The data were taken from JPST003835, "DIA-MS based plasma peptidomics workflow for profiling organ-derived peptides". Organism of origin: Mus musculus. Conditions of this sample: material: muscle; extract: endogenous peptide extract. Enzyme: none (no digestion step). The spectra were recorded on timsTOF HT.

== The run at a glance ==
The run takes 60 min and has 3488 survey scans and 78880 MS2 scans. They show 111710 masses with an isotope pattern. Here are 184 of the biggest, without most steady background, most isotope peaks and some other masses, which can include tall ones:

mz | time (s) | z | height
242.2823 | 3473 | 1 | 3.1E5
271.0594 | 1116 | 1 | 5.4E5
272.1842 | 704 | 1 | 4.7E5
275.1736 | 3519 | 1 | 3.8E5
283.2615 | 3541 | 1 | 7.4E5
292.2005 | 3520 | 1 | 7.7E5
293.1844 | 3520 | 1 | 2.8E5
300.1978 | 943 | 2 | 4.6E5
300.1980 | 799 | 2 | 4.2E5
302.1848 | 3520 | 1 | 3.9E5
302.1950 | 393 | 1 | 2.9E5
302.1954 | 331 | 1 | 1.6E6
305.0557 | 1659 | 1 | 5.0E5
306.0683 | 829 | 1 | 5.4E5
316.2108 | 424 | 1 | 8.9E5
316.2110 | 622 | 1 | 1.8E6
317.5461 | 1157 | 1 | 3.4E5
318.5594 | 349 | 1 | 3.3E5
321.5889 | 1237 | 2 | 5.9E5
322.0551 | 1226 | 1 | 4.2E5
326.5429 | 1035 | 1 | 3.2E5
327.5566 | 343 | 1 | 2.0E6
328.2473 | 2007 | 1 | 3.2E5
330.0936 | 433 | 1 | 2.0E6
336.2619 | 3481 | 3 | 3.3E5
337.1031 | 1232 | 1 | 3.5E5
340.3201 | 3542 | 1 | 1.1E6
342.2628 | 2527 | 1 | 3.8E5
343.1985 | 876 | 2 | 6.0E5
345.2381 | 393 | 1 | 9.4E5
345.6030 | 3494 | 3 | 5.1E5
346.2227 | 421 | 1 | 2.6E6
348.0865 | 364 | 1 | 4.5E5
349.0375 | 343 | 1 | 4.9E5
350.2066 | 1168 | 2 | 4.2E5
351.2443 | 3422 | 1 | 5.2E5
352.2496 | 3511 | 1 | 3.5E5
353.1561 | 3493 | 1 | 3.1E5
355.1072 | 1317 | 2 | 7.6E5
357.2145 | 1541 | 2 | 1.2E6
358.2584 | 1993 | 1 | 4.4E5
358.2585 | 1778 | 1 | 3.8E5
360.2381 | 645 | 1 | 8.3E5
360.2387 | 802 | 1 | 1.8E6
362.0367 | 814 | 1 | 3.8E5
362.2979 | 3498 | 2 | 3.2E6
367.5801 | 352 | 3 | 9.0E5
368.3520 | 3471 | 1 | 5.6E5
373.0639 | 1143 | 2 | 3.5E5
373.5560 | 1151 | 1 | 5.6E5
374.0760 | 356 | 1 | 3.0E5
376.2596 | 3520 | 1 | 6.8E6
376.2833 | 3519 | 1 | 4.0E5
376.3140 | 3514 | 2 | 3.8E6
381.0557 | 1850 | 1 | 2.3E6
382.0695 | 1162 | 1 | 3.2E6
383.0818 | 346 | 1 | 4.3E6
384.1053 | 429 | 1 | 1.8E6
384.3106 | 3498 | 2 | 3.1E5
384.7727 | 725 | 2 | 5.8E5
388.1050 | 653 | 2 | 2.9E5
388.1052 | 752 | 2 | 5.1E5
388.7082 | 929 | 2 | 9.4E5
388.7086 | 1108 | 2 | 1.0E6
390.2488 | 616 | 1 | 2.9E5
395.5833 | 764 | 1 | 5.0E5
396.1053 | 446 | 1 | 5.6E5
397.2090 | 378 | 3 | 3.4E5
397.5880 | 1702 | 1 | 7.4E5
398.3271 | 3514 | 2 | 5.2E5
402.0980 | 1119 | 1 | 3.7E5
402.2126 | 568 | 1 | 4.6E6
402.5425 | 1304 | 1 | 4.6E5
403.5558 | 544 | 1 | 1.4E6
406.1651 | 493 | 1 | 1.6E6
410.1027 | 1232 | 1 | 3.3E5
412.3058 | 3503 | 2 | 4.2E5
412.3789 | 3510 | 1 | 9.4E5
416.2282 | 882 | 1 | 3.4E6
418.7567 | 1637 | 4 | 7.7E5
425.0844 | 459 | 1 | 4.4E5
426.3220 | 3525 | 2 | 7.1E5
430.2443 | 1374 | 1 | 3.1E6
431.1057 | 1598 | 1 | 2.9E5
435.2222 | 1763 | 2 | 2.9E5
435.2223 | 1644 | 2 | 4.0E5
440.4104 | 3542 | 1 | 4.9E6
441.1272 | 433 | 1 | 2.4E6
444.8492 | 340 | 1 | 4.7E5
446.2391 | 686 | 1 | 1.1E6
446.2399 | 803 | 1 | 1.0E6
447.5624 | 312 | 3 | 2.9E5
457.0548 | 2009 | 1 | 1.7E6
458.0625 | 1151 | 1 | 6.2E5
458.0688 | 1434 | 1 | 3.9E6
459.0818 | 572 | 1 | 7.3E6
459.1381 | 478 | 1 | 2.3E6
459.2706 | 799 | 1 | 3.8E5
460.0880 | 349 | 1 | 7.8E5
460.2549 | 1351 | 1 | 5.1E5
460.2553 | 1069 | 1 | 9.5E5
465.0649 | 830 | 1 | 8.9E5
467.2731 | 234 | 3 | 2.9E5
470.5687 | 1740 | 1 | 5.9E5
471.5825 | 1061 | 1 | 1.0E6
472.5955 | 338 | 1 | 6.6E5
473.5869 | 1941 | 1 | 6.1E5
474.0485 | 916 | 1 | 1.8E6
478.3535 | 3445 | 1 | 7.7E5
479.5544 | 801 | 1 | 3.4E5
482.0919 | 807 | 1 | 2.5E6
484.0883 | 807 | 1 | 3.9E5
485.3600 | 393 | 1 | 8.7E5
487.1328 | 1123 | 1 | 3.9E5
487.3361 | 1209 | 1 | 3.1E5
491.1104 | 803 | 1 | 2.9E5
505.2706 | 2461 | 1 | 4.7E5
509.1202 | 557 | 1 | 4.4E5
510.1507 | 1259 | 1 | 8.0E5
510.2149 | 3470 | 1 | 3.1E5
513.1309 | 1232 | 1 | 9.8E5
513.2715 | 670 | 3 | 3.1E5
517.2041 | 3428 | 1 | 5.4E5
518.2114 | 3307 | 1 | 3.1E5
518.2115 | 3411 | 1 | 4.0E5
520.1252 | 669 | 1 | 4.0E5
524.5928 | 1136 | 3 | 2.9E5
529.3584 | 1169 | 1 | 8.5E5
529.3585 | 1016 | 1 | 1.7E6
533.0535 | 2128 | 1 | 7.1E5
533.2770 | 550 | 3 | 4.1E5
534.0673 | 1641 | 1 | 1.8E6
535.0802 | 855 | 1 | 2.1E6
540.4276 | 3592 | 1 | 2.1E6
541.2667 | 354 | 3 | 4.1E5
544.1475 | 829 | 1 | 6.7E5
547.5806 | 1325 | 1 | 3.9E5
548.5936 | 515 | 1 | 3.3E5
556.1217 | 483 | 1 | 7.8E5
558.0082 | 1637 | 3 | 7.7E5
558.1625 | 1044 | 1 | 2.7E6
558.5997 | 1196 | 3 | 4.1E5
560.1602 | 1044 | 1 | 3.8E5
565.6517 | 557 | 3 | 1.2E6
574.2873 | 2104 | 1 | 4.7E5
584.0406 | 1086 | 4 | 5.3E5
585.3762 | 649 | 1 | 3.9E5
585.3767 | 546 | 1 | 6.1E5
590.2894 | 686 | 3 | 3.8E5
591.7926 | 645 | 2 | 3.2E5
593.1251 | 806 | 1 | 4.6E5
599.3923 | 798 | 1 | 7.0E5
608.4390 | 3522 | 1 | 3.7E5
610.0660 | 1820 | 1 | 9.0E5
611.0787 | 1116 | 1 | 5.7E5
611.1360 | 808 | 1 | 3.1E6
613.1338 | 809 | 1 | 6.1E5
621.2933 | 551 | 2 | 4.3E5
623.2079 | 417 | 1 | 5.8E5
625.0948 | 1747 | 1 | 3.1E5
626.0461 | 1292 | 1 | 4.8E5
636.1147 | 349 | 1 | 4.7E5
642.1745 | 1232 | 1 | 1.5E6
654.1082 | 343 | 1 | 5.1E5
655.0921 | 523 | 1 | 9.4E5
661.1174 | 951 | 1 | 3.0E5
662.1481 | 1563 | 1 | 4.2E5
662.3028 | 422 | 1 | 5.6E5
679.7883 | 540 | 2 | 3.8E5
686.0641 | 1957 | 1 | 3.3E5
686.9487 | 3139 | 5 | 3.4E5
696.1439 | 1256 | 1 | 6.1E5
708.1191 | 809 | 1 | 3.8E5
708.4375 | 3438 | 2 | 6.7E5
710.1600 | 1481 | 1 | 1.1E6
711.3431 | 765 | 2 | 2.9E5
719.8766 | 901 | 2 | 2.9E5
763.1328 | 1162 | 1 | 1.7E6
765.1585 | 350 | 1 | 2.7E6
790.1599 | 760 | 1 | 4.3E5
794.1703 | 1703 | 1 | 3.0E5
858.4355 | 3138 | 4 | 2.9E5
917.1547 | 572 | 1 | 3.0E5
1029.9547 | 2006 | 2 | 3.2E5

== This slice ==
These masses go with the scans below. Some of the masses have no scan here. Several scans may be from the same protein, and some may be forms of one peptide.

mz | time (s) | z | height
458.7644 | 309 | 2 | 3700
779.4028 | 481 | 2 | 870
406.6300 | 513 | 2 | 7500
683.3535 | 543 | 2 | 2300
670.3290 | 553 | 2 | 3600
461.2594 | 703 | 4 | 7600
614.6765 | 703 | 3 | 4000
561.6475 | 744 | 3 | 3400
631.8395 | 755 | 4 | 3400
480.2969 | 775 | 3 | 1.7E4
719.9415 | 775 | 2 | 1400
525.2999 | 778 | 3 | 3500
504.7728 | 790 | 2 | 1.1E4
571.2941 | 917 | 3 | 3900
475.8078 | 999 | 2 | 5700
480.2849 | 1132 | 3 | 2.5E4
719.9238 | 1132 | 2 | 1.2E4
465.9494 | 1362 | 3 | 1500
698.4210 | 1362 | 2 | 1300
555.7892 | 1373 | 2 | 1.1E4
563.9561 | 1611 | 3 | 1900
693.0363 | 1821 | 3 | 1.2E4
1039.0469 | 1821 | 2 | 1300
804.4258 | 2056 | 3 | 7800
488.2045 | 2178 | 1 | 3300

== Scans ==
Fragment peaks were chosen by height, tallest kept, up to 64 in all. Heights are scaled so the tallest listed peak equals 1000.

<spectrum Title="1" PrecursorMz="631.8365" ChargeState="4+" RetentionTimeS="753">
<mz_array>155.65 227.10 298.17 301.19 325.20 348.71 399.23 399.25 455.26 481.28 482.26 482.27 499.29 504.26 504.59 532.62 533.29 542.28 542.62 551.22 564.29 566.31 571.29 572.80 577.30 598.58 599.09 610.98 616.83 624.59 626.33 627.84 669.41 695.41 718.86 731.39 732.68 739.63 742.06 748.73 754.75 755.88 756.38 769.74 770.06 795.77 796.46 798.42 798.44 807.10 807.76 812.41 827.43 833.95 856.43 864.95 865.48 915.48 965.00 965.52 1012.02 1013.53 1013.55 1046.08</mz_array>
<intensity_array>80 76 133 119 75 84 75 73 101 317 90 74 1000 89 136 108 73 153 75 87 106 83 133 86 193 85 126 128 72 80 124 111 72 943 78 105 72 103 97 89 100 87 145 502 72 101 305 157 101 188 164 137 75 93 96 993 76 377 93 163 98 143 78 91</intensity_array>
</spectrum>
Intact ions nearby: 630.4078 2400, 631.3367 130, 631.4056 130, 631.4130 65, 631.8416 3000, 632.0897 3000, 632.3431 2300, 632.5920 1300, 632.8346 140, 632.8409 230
Interpreted peaks:
- 864.95: y14++
- 915.48: y15++
- 965.00: y16++
- 1013.53: y17++
- 742.06: y19+++
- 301.19: b3
- 499.29: b5
- 695.41: b7
- 796.46: b8
- 577.30: b11++
- 731.39: b19+++
- 807.10: b21+++
- 856.43: y14-NH3++
- 481.28: b5-H2O
- 482.26: b5-NH3
- 227.10: internal PE
- 399.25: internal KRN
First choice: KATPTPVTPEMQRVKRNQENIS
Reliability: 90%
Protein: Nebulin (Neb, A0A571BF58)

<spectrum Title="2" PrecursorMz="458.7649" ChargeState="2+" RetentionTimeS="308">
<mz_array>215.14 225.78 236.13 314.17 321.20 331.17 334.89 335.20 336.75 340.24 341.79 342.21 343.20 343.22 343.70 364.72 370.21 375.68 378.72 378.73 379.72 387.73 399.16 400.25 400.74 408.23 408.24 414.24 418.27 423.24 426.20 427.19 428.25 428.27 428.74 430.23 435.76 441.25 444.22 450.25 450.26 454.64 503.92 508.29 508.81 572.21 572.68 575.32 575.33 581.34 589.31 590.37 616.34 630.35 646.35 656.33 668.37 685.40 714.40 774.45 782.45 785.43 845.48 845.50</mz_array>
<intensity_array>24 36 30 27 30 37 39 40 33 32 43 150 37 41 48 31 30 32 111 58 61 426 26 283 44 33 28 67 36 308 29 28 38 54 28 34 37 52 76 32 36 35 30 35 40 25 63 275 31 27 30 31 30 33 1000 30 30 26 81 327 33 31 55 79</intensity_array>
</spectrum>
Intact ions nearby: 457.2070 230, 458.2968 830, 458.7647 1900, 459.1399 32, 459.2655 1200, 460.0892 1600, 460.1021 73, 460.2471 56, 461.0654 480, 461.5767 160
Interpreted peaks:
- 575.32: y5
- 646.35: y6
- 774.45: y7
- 387.73: y7++
- 845.48: y8
- 423.24: y8++
- 342.21: b4
- 714.40: b7
- 414.24: b8++
- 314.17: y3-H2O
- 236.13: y4-NH3++
- 378.72: y7-H2O++
- 450.25: precursor-NH3++
First choice: AAKASREIA
Reliability: 95%
Protein: Nebulin (Neb, A0A571BF58)

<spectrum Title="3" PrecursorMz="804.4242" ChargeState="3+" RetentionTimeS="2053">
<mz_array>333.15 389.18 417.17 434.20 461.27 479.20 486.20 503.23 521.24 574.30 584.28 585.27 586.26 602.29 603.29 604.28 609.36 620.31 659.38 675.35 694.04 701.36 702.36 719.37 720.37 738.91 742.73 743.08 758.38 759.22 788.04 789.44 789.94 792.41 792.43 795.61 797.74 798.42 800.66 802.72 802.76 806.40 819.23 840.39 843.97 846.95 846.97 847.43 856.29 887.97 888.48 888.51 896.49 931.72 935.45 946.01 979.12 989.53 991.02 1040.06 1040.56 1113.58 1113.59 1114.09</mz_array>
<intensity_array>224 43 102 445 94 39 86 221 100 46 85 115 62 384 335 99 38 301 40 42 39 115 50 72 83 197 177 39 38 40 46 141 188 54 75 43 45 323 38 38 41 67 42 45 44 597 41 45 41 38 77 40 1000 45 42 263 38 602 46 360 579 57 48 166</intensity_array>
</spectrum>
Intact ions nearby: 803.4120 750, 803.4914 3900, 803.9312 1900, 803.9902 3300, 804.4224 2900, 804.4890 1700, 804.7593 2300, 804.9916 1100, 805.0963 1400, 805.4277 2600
Interpreted peaks:
- 461.27: y4
- 738.91: y13++
- 789.44: y14++
- 846.95: y15++
- 896.49: y16++
- 946.01: y17++
- 989.53: y18++
- 1113.59: y20++
- 742.73: y20+++
- 333.15: b3
- 434.20: b4
- 521.24: b5
- 620.31: b6
- 719.37: b7
- 935.45: b9
- 798.42: b15++
- 1040.06: b19++
- 887.97: y16-NH3++
- 417.17: b4-NH3
- 503.23: b5-H2O
- 602.29: b6-H2O
- 701.36: b7-H2O
- 702.36: b7-NH3
- 789.94: y14++ isotope
- 888.48: y16-NH3++ isotope
- 1040.56: b19++ isotope
First choice: ANFTSVVDTPEIIHAQQVKNLS
Reliability: 99%
Protein: Nebulin (Neb, A0A571BF58)

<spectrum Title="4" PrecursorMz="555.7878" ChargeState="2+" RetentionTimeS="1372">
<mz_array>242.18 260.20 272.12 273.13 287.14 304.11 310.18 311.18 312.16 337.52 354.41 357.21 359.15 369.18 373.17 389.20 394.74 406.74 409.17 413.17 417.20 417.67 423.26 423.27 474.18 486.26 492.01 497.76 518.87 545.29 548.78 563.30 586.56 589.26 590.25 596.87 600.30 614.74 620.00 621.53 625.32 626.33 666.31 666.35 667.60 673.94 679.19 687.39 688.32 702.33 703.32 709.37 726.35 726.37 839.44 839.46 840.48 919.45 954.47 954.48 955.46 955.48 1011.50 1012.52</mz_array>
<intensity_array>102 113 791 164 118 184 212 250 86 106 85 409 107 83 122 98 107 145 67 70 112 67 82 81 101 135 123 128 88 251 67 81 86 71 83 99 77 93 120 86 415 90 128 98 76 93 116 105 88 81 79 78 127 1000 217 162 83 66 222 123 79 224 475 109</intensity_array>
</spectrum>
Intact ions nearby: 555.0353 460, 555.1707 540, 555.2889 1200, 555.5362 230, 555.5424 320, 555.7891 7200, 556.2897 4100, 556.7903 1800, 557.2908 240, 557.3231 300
Interpreted peaks:
- 310.18: y2
- 423.26: y3
- 625.32: y5
- 726.37: y6
- 839.46: y7
- 954.48: y8
- 1011.50: y9
- 272.12: b3
- 486.26: b5
- 688.32: b7
- 417.20: internal DITS
First choice: VGDITSDIKY
Reliability: 99%
Protein: Nebulin (Neb, A0A571BF58)

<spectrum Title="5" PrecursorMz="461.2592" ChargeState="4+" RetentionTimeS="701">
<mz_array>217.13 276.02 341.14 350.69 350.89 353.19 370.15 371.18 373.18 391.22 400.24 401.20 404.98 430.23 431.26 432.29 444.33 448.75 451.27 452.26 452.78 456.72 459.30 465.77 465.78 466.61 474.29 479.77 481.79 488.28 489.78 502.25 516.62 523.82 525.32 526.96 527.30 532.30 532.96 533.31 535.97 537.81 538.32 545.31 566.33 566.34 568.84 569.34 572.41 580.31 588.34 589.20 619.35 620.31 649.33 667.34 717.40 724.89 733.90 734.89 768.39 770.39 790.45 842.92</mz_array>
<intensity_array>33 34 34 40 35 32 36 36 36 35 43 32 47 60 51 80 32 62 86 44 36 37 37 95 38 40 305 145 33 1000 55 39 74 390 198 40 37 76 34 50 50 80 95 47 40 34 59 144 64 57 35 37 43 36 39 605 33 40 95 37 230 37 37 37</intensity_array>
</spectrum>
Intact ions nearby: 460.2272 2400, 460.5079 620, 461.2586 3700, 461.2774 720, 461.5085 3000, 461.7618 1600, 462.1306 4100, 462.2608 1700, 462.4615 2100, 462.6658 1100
Interpreted peaks:
- 451.27: y3
- 580.31: y4
- 667.34: y5
- 768.39: y6
- 535.97: y13+++
- 431.26: b7++
- 488.28: b8++
- 537.81: b9++
- 588.34: b10++
- 516.62: b13+++
- 649.33: y5-H2O
- 474.29: b4-H2O
- 479.77: b8-NH3++
- 373.18: internal SER
First choice: VHVRRVNNVTSERLY
Reliability: 98%
Protein: Nebulin (Neb, A0A571BF58)

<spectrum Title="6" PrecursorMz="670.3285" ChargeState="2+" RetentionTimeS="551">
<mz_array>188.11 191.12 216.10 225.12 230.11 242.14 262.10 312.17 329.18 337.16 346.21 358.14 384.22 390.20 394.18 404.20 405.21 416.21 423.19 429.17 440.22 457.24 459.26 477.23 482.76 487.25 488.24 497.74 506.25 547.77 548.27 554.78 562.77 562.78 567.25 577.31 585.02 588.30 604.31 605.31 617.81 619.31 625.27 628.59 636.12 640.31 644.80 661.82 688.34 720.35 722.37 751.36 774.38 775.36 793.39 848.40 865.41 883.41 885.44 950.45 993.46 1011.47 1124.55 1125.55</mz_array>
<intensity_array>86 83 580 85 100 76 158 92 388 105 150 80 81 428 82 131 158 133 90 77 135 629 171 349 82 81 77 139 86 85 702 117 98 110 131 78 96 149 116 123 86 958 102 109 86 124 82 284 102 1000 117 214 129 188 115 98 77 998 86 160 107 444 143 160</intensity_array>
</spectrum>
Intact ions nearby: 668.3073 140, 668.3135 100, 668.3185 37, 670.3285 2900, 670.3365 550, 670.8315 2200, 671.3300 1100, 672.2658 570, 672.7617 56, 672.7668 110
Interpreted peaks:
- 262.10: y2
- 390.20: y3
- 477.23: y4
- 548.27: y5
- 619.31: y6
- 720.35: y7
- 883.41: y8
- 1011.47: y9
- 506.25: y9++
- 1124.55: y10
- 562.78: y10++
- 216.10: b2
- 329.18: b3
- 457.24: b4
- 950.45: b9
- 604.31: b11++
- 865.41: y8-H2O
- 993.46: y9-H2O
- 617.81: y11-H2O++
- 440.22: b4-NH3
- 774.38: b7-H2O
- 775.36: b7-NH3
- 661.82: precursor-NH3++
- 230.11: internal AAS
- 405.21: internal LQY
- 416.21: internal ASKE
- 1125.55: y10 isotope
First choice: SQLQYTAASKEN
Reliability: 99%
Protein: Nebulin (Neb, A0A571BF58)

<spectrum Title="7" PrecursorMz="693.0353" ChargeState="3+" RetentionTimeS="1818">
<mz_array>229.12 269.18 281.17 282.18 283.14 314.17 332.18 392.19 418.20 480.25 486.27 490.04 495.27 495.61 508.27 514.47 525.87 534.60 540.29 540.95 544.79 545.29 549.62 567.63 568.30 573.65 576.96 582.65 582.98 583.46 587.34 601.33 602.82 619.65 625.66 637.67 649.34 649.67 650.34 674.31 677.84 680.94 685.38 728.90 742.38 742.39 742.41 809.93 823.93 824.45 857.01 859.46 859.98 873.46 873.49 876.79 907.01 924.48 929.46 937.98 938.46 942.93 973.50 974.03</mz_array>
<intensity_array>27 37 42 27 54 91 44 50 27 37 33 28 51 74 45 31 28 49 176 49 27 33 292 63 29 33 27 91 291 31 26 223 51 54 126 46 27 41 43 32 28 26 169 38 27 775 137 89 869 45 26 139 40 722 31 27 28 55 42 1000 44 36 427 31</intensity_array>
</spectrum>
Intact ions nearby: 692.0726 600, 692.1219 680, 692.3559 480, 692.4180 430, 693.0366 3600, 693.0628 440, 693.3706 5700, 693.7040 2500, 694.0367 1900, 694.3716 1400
Interpreted peaks:
- 332.18: y3
- 544.79: b10++
- 601.33: b11++
- 685.38: b13++
- 742.39: b14++
- 823.93: b15++
- 873.46: b16++
- 937.98: b17++
- 973.50: b18++
- 314.17: y3-H2O
- 929.46: b17-NH3++
- 229.12: internal VE
- 282.18: internal LPA
- 283.14: internal PAN
- 392.19: internal YVE
- 674.31: internal PANYVE
- 545.29: b10++ isotope
First choice: TVQRTGRTGMLPANYVEAI
Reliability: 90%
Protein: Nebulin (Neb, A0A571BF58)

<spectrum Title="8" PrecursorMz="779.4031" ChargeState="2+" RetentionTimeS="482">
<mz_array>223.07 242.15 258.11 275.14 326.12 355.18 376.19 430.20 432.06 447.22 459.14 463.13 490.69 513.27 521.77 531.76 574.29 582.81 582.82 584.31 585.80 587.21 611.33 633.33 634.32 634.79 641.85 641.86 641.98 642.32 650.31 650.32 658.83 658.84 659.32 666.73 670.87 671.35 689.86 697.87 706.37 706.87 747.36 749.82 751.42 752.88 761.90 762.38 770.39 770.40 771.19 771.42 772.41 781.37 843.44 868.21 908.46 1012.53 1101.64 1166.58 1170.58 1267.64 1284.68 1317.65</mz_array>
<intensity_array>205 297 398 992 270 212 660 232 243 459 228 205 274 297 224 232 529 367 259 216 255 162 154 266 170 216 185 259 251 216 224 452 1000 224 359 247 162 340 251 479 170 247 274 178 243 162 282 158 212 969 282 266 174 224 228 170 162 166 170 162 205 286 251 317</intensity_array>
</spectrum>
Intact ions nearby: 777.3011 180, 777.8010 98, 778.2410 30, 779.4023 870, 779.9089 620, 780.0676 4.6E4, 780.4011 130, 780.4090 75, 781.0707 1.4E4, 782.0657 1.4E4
Interpreted peaks:
- 275.14: y2
- 376.19: y3
- 447.22: y4
- 633.33: y6
- 658.83: y12++
- 242.15: b2
- 751.42: b6
- 1012.53: b9
- 706.37: b13++
- 258.11: y2-NH3
- 430.20: y4-NH3
- 650.32: y12-NH3++
- 706.87: y13-NH3++
- 908.46: b8-NH3
- 582.81: b11-H2O++
- 697.87: b13-NH3++
- 770.40: precursor-H2O++
First choice: QLPQQRSSSVATQQ
Reliability: 99%
Protein: Nebulin (Neb, A0A571BF58)

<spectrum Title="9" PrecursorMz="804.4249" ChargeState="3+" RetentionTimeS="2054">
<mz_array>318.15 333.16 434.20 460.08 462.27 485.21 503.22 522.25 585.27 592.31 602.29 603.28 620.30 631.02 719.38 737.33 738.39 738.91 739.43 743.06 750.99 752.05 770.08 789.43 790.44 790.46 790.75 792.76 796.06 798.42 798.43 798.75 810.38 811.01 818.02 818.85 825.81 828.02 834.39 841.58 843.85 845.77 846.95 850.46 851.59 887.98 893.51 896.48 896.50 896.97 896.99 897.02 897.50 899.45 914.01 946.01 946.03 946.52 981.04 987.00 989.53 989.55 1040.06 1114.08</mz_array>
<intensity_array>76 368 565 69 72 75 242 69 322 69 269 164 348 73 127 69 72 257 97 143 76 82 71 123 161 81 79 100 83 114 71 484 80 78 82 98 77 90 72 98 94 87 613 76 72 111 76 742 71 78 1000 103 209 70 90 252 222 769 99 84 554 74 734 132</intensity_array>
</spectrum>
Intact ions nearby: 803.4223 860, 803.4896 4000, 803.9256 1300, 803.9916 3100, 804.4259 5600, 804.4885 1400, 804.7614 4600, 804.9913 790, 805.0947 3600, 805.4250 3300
Same precursor as scan 3 and at about the same time. The peaks in common include that scan's b15++, b19++, y13++, y14++, y15++, y16++, y17++ and y18++.
Interpreted peaks:
- 738.91: y13++
- 789.43: y14++
- 846.95: y15++
- 896.48: y16++
- 946.03: y17++
- 989.53: y18++
- 333.16: b3
- 434.20: b4
- 620.30: b6
- 719.38: b7
- 834.39: b8
- 798.42: b15++
- 1040.06: b19++
- 798.43: y7-H2O
- 887.98: y16-NH3++
- 503.22: b5-H2O
- 602.29: b6-H2O
- 603.28: b6-NH3
- 592.31: a6
- 798.75: precursor-NH3+++
- 896.99: y16++ isotope
First choice: ANFTSVVDTPEIIHAQQVKNLS
Reliability: 90%
Protein: Nebulin (Neb, A0A571BF58)

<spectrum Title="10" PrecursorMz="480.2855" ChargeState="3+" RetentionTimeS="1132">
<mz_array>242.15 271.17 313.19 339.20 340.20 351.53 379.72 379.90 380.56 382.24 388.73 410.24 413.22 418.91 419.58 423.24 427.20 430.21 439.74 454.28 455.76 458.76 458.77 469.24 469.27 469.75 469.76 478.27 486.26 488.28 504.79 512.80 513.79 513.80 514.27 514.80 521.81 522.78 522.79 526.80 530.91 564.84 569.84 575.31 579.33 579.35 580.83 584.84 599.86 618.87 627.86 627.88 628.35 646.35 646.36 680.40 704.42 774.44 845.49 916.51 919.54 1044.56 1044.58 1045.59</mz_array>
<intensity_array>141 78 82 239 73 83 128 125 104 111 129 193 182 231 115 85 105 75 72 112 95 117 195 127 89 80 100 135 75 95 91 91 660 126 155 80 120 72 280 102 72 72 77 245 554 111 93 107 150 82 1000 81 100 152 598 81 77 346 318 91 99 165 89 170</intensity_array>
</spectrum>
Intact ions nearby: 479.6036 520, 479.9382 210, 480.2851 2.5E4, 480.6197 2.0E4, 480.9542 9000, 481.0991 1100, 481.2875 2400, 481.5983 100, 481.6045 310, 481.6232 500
Compared with scan 2, this peptide measures about 522.32 Da heavier. The peaks in common include scan 2's y5, y6, y7, y8 and y8++.
Interpreted peaks:
- 488.28: y4
- 575.31: y5
- 646.36: y6
- 774.44: y7
- 845.49: y8
- 423.24: y8++
- 916.51: y9
- 458.77: y9++
- 1044.58: y10
- 522.79: y10++
- 579.33: y11++
- 627.86: y12++
- 418.91: y12+++
- 618.87: b12++
- 628.35: y6-H2O
- 513.79: y10-H2O++
- 514.27: y10-NH3++
- 388.73: b8-NH3++
- 242.15: internal IQ
- 313.19: internal IQA
- 339.20: internal PIQ
- 410.24: internal PIQA
- 486.26: internal SREI
First choice: AIPIQAAKASREIA
Reliability: 99%
Protein: Nebulin (Neb, A0A571BF58)

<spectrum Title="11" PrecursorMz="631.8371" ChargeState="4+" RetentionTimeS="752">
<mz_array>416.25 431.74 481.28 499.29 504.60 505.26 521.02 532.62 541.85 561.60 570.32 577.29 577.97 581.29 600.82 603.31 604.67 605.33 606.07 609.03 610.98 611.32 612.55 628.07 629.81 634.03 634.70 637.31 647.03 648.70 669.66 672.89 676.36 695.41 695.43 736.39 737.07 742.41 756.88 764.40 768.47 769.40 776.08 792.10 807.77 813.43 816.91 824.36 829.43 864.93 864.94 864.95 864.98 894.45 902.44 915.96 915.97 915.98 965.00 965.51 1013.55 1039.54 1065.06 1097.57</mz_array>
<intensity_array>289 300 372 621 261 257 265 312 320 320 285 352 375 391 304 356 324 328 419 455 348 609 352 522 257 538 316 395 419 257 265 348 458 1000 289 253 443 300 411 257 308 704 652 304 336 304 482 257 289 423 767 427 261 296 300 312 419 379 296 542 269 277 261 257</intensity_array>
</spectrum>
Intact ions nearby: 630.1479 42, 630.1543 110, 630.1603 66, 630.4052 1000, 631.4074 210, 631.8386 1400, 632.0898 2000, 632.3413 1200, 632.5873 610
Same precursor as scan 1 and at about the same time. Recurring here: that scan's b5, b7, b11++, y14++ and y16++.
Interpreted peaks:
- 864.94: y14++
- 965.00: y16++
- 499.29: b5
- 695.41: b7
- 577.29: b11++
- 769.40: b20+++
- 481.28: b5-H2O
- 965.51: y16++ isotope
First choice: KATPTPVTPEMQRVKRNQENIS
Reliability: 90%
Protein: Nebulin (Neb, A0A571BF58)

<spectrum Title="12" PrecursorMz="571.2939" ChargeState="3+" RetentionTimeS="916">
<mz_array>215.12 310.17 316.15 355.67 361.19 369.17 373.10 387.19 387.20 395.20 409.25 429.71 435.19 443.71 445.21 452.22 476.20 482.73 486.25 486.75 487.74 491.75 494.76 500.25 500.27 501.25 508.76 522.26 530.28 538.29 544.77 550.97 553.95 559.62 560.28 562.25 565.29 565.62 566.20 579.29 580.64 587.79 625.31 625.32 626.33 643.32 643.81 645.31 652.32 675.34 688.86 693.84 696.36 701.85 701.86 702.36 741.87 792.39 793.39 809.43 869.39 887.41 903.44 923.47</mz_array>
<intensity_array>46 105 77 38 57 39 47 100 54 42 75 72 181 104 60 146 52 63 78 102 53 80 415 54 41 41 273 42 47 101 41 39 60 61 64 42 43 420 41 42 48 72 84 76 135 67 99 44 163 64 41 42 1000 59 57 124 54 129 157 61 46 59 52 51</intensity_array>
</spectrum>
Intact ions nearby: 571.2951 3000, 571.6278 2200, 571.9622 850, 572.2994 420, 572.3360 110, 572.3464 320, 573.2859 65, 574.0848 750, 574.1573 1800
Interpreted peaks:
- 310.17: y2
- 409.25: y3
- 538.29: y4
- 625.32: y5
- 696.36: y6
- 809.43: y7
- 923.47: y8
- 741.87: y13++
- 792.39: y14++
- 361.19: b3
- 675.34: b6
- 395.20: b7++
- 903.44: b8
- 452.22: b8++
- 508.76: b9++
- 587.79: b11++
- 652.32: b12++
- 701.86: b13++
- 443.71: b8-NH3++
- 500.25: b9-NH3++
- 579.29: b11-NH3++
- 643.32: b12-H2O++
- 643.81: b12-NH3++
- 565.29: precursor-H2O+++
- 565.62: precursor-NH3+++
- 387.19: internal ASEV
First choice: KTMKDANNLASEVKY
Reliability: 99%
Protein: Nebulin (Neb, A0A571BF58)

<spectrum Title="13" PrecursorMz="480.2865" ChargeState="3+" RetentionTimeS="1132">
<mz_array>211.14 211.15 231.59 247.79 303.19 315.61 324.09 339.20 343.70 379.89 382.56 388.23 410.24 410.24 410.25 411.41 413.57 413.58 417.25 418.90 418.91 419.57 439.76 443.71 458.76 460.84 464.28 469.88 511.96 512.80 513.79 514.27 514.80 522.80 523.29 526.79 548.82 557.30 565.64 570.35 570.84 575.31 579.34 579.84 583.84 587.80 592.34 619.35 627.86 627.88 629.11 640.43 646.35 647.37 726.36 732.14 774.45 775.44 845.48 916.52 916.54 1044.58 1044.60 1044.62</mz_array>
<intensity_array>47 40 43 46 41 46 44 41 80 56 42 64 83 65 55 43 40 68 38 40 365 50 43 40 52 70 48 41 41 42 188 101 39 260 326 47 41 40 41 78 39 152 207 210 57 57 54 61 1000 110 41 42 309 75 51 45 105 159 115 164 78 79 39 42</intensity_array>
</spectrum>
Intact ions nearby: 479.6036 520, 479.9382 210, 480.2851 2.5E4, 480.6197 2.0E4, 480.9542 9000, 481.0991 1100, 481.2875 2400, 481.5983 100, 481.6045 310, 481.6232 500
Same precursor as scan 10 and at about the same time. The peaks in common include that scan's y8, y9, y9++, y10, y10++, y11++, y12++ and y12+++.
Interpreted peaks:
- 575.31: y5
- 646.35: y6
- 774.45: y7
- 845.48: y8
- 916.52: y9
- 458.76: y9++
- 1044.58: y10
- 522.80: y10++
- 579.34: y11++
- 627.86: y12++
- 418.91: y12+++
- 557.30: y5-H2O
- 513.79: y10-H2O++
- 514.27: y10-NH3++
- 619.35: y12-NH3++
- 211.15: internal IP
- 339.20: internal PIQ
- 410.24: internal PIQA
- 523.29: y10++ isotope
- 579.84: y11++ isotope
First choice: AIPIQAAKASREIA
Reliability: 99%
Protein: Nebulin (Neb, A0A571BF58)

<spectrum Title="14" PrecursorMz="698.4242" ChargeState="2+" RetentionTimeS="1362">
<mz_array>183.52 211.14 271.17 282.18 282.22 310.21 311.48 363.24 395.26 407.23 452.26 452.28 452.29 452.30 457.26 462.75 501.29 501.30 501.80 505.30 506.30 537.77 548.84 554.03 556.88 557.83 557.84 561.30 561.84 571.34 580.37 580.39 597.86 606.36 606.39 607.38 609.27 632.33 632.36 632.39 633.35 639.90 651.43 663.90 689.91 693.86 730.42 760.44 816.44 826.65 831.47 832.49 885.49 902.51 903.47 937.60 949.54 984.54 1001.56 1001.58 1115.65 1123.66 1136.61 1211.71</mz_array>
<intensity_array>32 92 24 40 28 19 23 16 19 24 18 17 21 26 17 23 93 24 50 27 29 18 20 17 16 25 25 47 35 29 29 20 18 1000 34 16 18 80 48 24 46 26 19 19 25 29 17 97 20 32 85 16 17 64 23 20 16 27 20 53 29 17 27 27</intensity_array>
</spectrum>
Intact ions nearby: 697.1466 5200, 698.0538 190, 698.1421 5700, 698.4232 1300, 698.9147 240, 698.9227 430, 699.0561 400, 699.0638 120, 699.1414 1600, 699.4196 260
Interpreted peaks:
- 561.30: y5
- 632.33: y6
- 760.44: y7
- 831.47: y8
- 902.51: y9
- 1001.58: y10
- 501.29: y10++
- 557.83: y11++
- 1211.71: y12
- 606.36: y12++
- 282.18: b3
- 395.26: b4
- 407.23: y8-H2O++
- 885.49: y9-NH3
- 984.54: y10-NH3
- 689.91: precursor-NH3++
- 310.21: internal PIV
- 452.29: internal PIVAA
First choice: AIPIVAAKASRDIA
Reliability: 98%
Protein: Nebulin (Neb, A0A571BF58)

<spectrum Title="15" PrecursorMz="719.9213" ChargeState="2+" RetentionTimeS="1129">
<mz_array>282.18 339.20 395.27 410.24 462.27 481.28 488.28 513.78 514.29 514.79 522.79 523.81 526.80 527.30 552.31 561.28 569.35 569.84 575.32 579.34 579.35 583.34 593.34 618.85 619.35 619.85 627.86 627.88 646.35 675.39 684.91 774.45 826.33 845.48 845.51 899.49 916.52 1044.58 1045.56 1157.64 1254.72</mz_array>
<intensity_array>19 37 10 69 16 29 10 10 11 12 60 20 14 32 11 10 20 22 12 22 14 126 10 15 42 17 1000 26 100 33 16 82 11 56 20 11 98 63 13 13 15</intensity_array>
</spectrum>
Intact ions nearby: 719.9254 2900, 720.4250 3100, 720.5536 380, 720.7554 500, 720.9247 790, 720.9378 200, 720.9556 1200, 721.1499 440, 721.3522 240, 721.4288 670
The same neutral mass as scan 10, at another charge and at about the same time. The peaks in common include that scan's y6, y7, y8, y9, y10, y10++, y11++ and y12++.
Interpreted peaks:
- 488.28: y4
- 575.32: y5
- 646.35: y6
- 774.45: y7
- 845.48: y8
- 916.52: y9
- 1044.58: y10
- 522.79: y10++
- 1157.64: y11
- 579.34: y11++
- 1254.72: y12
- 627.86: y12++
- 282.18: b3
- 395.27: b4
- 618.85: b12++
- 675.39: b13++
- 899.49: y9-NH3
- 619.35: y12-NH3++
- 410.24: internal PIQA
- 481.28: internal PIQAA
First choice: AIPIQAAKASREIA
Reliability: 99%
Protein: Nebulin (Neb, A0A571BF58)

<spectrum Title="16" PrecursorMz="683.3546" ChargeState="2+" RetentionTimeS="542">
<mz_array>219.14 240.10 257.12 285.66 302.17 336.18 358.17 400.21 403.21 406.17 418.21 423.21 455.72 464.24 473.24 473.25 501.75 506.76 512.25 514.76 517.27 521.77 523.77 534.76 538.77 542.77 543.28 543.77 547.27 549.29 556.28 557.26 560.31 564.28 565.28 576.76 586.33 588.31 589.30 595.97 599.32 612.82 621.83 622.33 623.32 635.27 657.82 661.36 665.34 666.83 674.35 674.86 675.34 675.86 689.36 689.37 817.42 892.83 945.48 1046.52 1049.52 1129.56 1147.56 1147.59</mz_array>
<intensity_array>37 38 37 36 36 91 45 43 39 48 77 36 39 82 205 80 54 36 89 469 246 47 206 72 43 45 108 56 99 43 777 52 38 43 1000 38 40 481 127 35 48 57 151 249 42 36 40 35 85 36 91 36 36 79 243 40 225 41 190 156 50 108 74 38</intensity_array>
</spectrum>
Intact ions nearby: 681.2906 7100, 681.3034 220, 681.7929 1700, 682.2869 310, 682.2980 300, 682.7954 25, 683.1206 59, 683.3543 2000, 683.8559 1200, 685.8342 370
Interpreted peaks:
- 219.14: y2
- 549.29: y5
- 418.21: b4
- 517.27: b5
- 588.31: b6
- 689.36: b7
- 817.42: b8
- 945.48: b9
- 473.24: b9++
- 1046.52: b10
- 523.77: b10++
- 1147.56: b11
- 302.17: y3-H2O
- 403.21: y4-H2O
- 336.18: b7-H2O++
- 400.21: b8-H2O++
- 464.24: b9-H2O++
- 514.76: b10-H2O++
- 1129.56: b11-H2O
- 565.28: b11-H2O++
- 621.83: b12-H2O++
- 622.33: b12-NH3++
- 674.35: precursor-H2O++
First choice: RSSSVATQQTTLS
Reliability: 99%
Protein: Nebulin (Neb, A0A571BF58)

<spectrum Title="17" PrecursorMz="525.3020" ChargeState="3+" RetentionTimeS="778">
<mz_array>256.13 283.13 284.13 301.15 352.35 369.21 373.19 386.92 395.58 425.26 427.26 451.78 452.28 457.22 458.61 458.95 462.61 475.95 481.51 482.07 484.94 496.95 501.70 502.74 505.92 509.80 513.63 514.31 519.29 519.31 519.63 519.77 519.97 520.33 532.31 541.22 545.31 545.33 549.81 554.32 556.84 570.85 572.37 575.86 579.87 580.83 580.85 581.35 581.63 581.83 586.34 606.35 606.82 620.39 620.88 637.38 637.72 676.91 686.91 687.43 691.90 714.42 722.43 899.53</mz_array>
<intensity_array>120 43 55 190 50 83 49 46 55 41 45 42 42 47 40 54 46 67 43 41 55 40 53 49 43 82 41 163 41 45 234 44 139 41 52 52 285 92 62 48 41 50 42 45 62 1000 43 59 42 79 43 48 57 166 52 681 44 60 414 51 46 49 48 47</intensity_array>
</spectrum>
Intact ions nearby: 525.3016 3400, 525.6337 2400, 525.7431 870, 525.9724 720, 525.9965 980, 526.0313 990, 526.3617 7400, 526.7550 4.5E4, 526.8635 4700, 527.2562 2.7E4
Interpreted peaks:
- 532.31: y5
- 509.80: y9++
- 545.31: y10++
- 580.83: y11++
- 637.38: y12++
- 686.91: y13++
- 301.15: b3
- 714.42: y7-NH3
- 519.29: precursor-H2O+++
- 519.63: precursor-NH3+++
First choice: SNVLAAMRKAAAKKD
Reliability: 90%
Protein: Large ribosomal subunit protein eL36 (Rpl36, P47964)

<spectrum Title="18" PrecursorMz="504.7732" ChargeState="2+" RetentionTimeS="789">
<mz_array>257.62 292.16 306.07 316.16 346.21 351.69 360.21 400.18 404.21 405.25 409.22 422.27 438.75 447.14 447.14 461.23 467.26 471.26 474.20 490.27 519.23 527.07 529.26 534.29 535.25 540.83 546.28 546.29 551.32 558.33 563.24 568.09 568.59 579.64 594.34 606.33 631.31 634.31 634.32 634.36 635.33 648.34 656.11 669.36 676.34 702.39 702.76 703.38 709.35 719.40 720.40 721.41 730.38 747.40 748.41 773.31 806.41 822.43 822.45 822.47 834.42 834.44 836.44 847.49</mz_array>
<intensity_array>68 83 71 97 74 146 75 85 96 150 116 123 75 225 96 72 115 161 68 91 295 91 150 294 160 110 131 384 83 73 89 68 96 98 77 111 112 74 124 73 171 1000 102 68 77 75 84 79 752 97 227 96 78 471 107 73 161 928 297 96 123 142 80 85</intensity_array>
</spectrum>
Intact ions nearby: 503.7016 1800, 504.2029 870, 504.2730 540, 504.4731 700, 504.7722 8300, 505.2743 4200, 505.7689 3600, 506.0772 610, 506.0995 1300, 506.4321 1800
Interpreted peaks:
- 546.29: y5
- 709.35: y6
- 822.43: y7
- 720.40: b6
- 834.44: b7
- 467.26: b8++
- 400.18: y4-H2O
- 529.26: y5-NH3
- 702.39: b6-H2O
- 703.38: b6-NH3
- 351.69: b6-H2O++
- 409.22: b7-NH3++
- 405.25: internal LYK
- 471.26: internal KENV
- 534.29: internal LYKE
- 535.25: internal YKEN
First choice: SVLYKENVG
Reliability: 99%
Protein: Nebulin (Neb, A0A571BF58)

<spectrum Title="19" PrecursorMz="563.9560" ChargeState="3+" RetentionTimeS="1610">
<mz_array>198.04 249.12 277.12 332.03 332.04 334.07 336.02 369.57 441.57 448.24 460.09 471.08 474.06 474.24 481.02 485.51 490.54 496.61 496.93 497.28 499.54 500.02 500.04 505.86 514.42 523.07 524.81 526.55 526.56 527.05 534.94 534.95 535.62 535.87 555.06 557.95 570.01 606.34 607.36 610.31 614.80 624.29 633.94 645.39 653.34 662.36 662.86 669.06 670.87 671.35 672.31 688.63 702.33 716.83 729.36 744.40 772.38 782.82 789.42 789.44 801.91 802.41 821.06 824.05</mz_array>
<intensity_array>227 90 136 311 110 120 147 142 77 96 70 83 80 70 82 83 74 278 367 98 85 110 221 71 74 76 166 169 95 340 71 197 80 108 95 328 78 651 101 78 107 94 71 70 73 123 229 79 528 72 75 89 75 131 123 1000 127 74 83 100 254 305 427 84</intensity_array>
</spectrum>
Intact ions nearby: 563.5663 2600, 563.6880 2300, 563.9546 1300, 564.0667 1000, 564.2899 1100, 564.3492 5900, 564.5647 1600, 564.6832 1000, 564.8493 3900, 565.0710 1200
Interpreted peaks:
- 524.81: y8++
- 606.34: y9++
- 670.87: y10++
- 744.40: y11++
- 801.91: y12++
- 772.38: b12++
- 789.42: y6-H2O
- 662.36: y10-NH3++
- 557.95: precursor-H2O+++
- 802.41: y12++ isotope
First choice: SDFEYKLDREFLK
Reliability: 99%
Protein: Nebulin (Neb, A0A571BF58)

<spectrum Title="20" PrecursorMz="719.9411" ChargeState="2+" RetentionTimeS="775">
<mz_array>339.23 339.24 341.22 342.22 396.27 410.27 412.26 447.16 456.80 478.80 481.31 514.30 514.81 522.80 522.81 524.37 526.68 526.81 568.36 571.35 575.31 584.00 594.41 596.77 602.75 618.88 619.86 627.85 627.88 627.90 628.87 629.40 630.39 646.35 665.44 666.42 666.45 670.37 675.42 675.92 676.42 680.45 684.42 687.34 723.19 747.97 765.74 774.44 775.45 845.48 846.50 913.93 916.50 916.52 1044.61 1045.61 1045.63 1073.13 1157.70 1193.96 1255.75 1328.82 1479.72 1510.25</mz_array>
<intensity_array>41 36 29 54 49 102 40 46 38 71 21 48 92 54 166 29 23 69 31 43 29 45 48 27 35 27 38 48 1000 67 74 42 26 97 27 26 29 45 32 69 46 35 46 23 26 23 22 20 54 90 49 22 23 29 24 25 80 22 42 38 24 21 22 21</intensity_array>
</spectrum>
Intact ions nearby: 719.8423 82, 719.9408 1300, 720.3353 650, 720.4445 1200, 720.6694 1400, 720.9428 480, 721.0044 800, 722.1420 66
Compared with scan 2, this peptide measures about 522.35 Da heavier. The peaks in common include scan 2's y5, y6, y7 and y8. Moved by the same mass, divided by the ion's charge: scan 2's b8++ to 675.42 (b13++ here), y8++ to 684.42 (y13++ here).
Interpreted peaks:
- 575.31: y5
- 646.35: y6
- 774.44: y7
- 845.48: y8
- 916.52: y9
- 1044.61: y10
- 522.81: y10++
- 1157.70: y11
- 627.88: y12++
- 684.42: y13++
- 665.44: b7
- 618.88: b12++
- 675.42: b13++
- 514.30: y10-NH3++
- 339.24: internal PIK
- 410.27: internal PIKA
- 481.31: internal PIKAA
- 1045.61: y10 isotope
First choice: AIPIKAAKASREIA
Reliability: 99%
Protein: Nebulin (Neb, A0A571BF58)

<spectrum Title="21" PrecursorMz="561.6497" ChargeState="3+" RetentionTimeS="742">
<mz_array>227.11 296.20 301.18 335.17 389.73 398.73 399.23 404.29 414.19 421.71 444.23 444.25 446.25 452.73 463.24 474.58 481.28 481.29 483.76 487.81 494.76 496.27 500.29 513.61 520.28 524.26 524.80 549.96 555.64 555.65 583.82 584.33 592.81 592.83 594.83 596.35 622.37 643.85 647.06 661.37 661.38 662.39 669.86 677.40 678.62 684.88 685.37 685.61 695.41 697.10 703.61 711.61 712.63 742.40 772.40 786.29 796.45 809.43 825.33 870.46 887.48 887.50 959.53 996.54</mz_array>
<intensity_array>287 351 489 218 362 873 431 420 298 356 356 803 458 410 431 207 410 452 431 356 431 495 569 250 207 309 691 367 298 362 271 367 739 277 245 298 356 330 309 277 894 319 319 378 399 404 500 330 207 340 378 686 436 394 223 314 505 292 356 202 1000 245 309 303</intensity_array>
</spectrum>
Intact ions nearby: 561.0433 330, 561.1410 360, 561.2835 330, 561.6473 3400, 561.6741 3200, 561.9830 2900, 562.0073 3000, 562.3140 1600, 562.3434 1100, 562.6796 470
Compared with scan 1, the neutral mass is about 841.39 Da lighter. Shared peaks include that scan's b3, b7 and b8. Moved by the same mass, divided by the ion's charge: that scan's y14++ to 444.25 (y7++ here), y17++ to 592.83 (y10++ here).
Interpreted peaks:
- 661.38: y5
- 887.48: y7
- 444.25: y7++
- 494.76: y8++
- 592.83: y10++
- 742.40: y13++
- 301.18: b3
- 695.41: b7
- 796.45: b8
- 398.73: b8++
- 772.40: y6-H2O
- 870.46: y7-NH3
- 583.82: y10-H2O++
- 481.28: b5-H2O
- 677.40: b7-H2O
- 389.73: b8-H2O++
- 555.64: precursor-H2O+++
- 584.33: y10-H2O++ isotope
First choice: KATPTPVTPEMQRVK
Reliability: 99%
Protein: Nebulin (Neb, A0A571BF58)

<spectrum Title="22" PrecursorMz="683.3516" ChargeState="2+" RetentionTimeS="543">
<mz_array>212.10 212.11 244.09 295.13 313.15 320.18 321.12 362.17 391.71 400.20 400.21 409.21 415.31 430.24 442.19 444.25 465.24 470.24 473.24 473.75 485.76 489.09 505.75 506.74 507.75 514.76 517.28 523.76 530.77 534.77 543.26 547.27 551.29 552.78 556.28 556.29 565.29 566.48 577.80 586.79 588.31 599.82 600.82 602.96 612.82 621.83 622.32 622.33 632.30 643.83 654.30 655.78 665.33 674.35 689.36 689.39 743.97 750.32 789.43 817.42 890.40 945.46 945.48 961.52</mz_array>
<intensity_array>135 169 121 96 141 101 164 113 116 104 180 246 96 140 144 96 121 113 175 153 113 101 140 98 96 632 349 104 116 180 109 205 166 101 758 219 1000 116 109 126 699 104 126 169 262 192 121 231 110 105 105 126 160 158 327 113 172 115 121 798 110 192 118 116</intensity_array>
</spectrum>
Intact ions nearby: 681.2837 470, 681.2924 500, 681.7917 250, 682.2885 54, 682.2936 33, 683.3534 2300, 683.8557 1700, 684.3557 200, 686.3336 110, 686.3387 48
Same precursor as scan 16 and at about the same time. Shared peaks include that scan's b5, b6, b7, b8, b9, b9++ and b10++.
Interpreted peaks:
- 320.18: y3
- 517.28: b5
- 588.31: b6
- 689.36: b7
- 817.42: b8
- 409.21: b8++
- 945.48: b9
- 473.24: b9++
- 523.76: b10++
- 400.20: b4-H2O
- 400.21: b8-H2O++
- 514.76: b10-H2O++
- 565.29: b11-H2O++
- 621.83: b12-H2O++
- 622.32: b12-NH3++
- 674.35: precursor-H2O++
- 444.25: internal QTTL
- 622.33: b12-H2O++ isotope
First choice: RSSSVATQQTTLS
Reliability: 99%
Protein: Nebulin (Neb, A0A571BF58)

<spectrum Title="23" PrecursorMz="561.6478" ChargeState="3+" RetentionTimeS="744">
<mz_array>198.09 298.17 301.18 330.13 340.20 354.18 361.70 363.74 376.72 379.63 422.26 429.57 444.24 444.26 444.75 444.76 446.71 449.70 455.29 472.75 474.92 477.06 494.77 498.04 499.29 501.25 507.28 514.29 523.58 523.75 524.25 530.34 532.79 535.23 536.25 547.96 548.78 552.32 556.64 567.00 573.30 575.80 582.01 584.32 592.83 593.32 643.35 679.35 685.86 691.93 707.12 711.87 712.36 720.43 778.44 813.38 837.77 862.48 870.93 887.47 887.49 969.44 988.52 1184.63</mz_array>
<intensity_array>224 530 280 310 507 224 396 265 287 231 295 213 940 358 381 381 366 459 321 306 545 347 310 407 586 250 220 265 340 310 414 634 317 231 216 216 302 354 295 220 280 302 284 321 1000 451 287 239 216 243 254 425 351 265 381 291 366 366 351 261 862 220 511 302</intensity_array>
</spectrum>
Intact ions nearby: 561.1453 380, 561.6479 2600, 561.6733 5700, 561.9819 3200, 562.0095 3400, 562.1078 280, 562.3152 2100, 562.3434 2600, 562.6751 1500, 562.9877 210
Same precursor as scan 21 and at about the same time. Shared peaks include that scan's b3, y7, y7++, y8++ and y10++.
Interpreted peaks:
- 530.34: y4
- 887.49: y7
- 444.24: y7++
- 988.52: y8
- 494.77: y8++
- 1184.63: y10
- 592.83: y10++
- 643.35: y11++
- 301.18: b3
- 499.29: b5
- 584.32: y10-NH3++
- 778.44: b8-H2O
First choice: KATPTPVTPEMQRVK
Reliability: 90%
Protein: Nebulin (Neb, A0A571BF58)

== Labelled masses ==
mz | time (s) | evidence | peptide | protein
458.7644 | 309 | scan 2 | AAKASREIA | Neb
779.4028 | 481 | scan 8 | QLPQQRSSSVATQQ | Neb
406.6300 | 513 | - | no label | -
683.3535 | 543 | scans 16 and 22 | RSSSVATQQTTLS | Neb
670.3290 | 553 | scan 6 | SQLQYTAASKEN | Neb
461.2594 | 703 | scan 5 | VHVRRVNNVTSERLY | Neb
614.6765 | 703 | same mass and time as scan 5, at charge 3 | VHVRRVNNVTSERLY | Neb
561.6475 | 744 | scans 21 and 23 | KATPTPVTPEMQRVK | Neb
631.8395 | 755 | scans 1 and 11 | KATPTPVTPEMQRVKRNQENIS | Neb
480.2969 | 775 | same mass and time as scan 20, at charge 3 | AIPIKAAKASREIA | Neb
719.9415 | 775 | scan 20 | AIPIKAAKASREIA | Neb
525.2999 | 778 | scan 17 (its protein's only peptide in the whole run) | SNVLAAMRKAAAKKD | Rpl36 (rests on one peptide)
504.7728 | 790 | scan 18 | SVLYKENVG | Neb
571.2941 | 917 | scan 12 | KTMKDANNLASEVKY | Neb
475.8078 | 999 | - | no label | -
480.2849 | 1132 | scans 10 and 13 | AIPIQAAKASREIA | Neb
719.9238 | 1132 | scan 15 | AIPIQAAKASREIA | Neb
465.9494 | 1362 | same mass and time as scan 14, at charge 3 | AIPIVAAKASRDIA | Neb
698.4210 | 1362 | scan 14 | AIPIVAAKASRDIA | Neb
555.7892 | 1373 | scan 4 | VGDITSDIKY | Neb
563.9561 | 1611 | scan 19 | SDFEYKLDREFLK | Neb
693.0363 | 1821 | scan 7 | TVQRTGRTGMLPANYVEAI | Neb
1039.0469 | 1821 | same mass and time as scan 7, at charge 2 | TVQRTGRTGMLPANYVEAI | Neb
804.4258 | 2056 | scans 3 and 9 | ANFTSVVDTPEIIHAQQVKNLS | Neb
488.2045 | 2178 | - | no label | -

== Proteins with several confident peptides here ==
- Scans 1, 2, 3, 4, 5, 6, 7, 8, 9, 10, 11, 12, 13, 14, 15, 16, 18, 19, 20, 21, 22 and 23: 16 peptides of Nebulin (Neb, A0A571BF58). These scans cover residues 2528-2541, 3014-3027, 4714-4727, 5354-5365, 5731-5745, 5806-5815, 6337-6349, 6577-6591, 6817-6838, 7158-7188, 7439-7456 and 7505-7523 of its 7523 residues.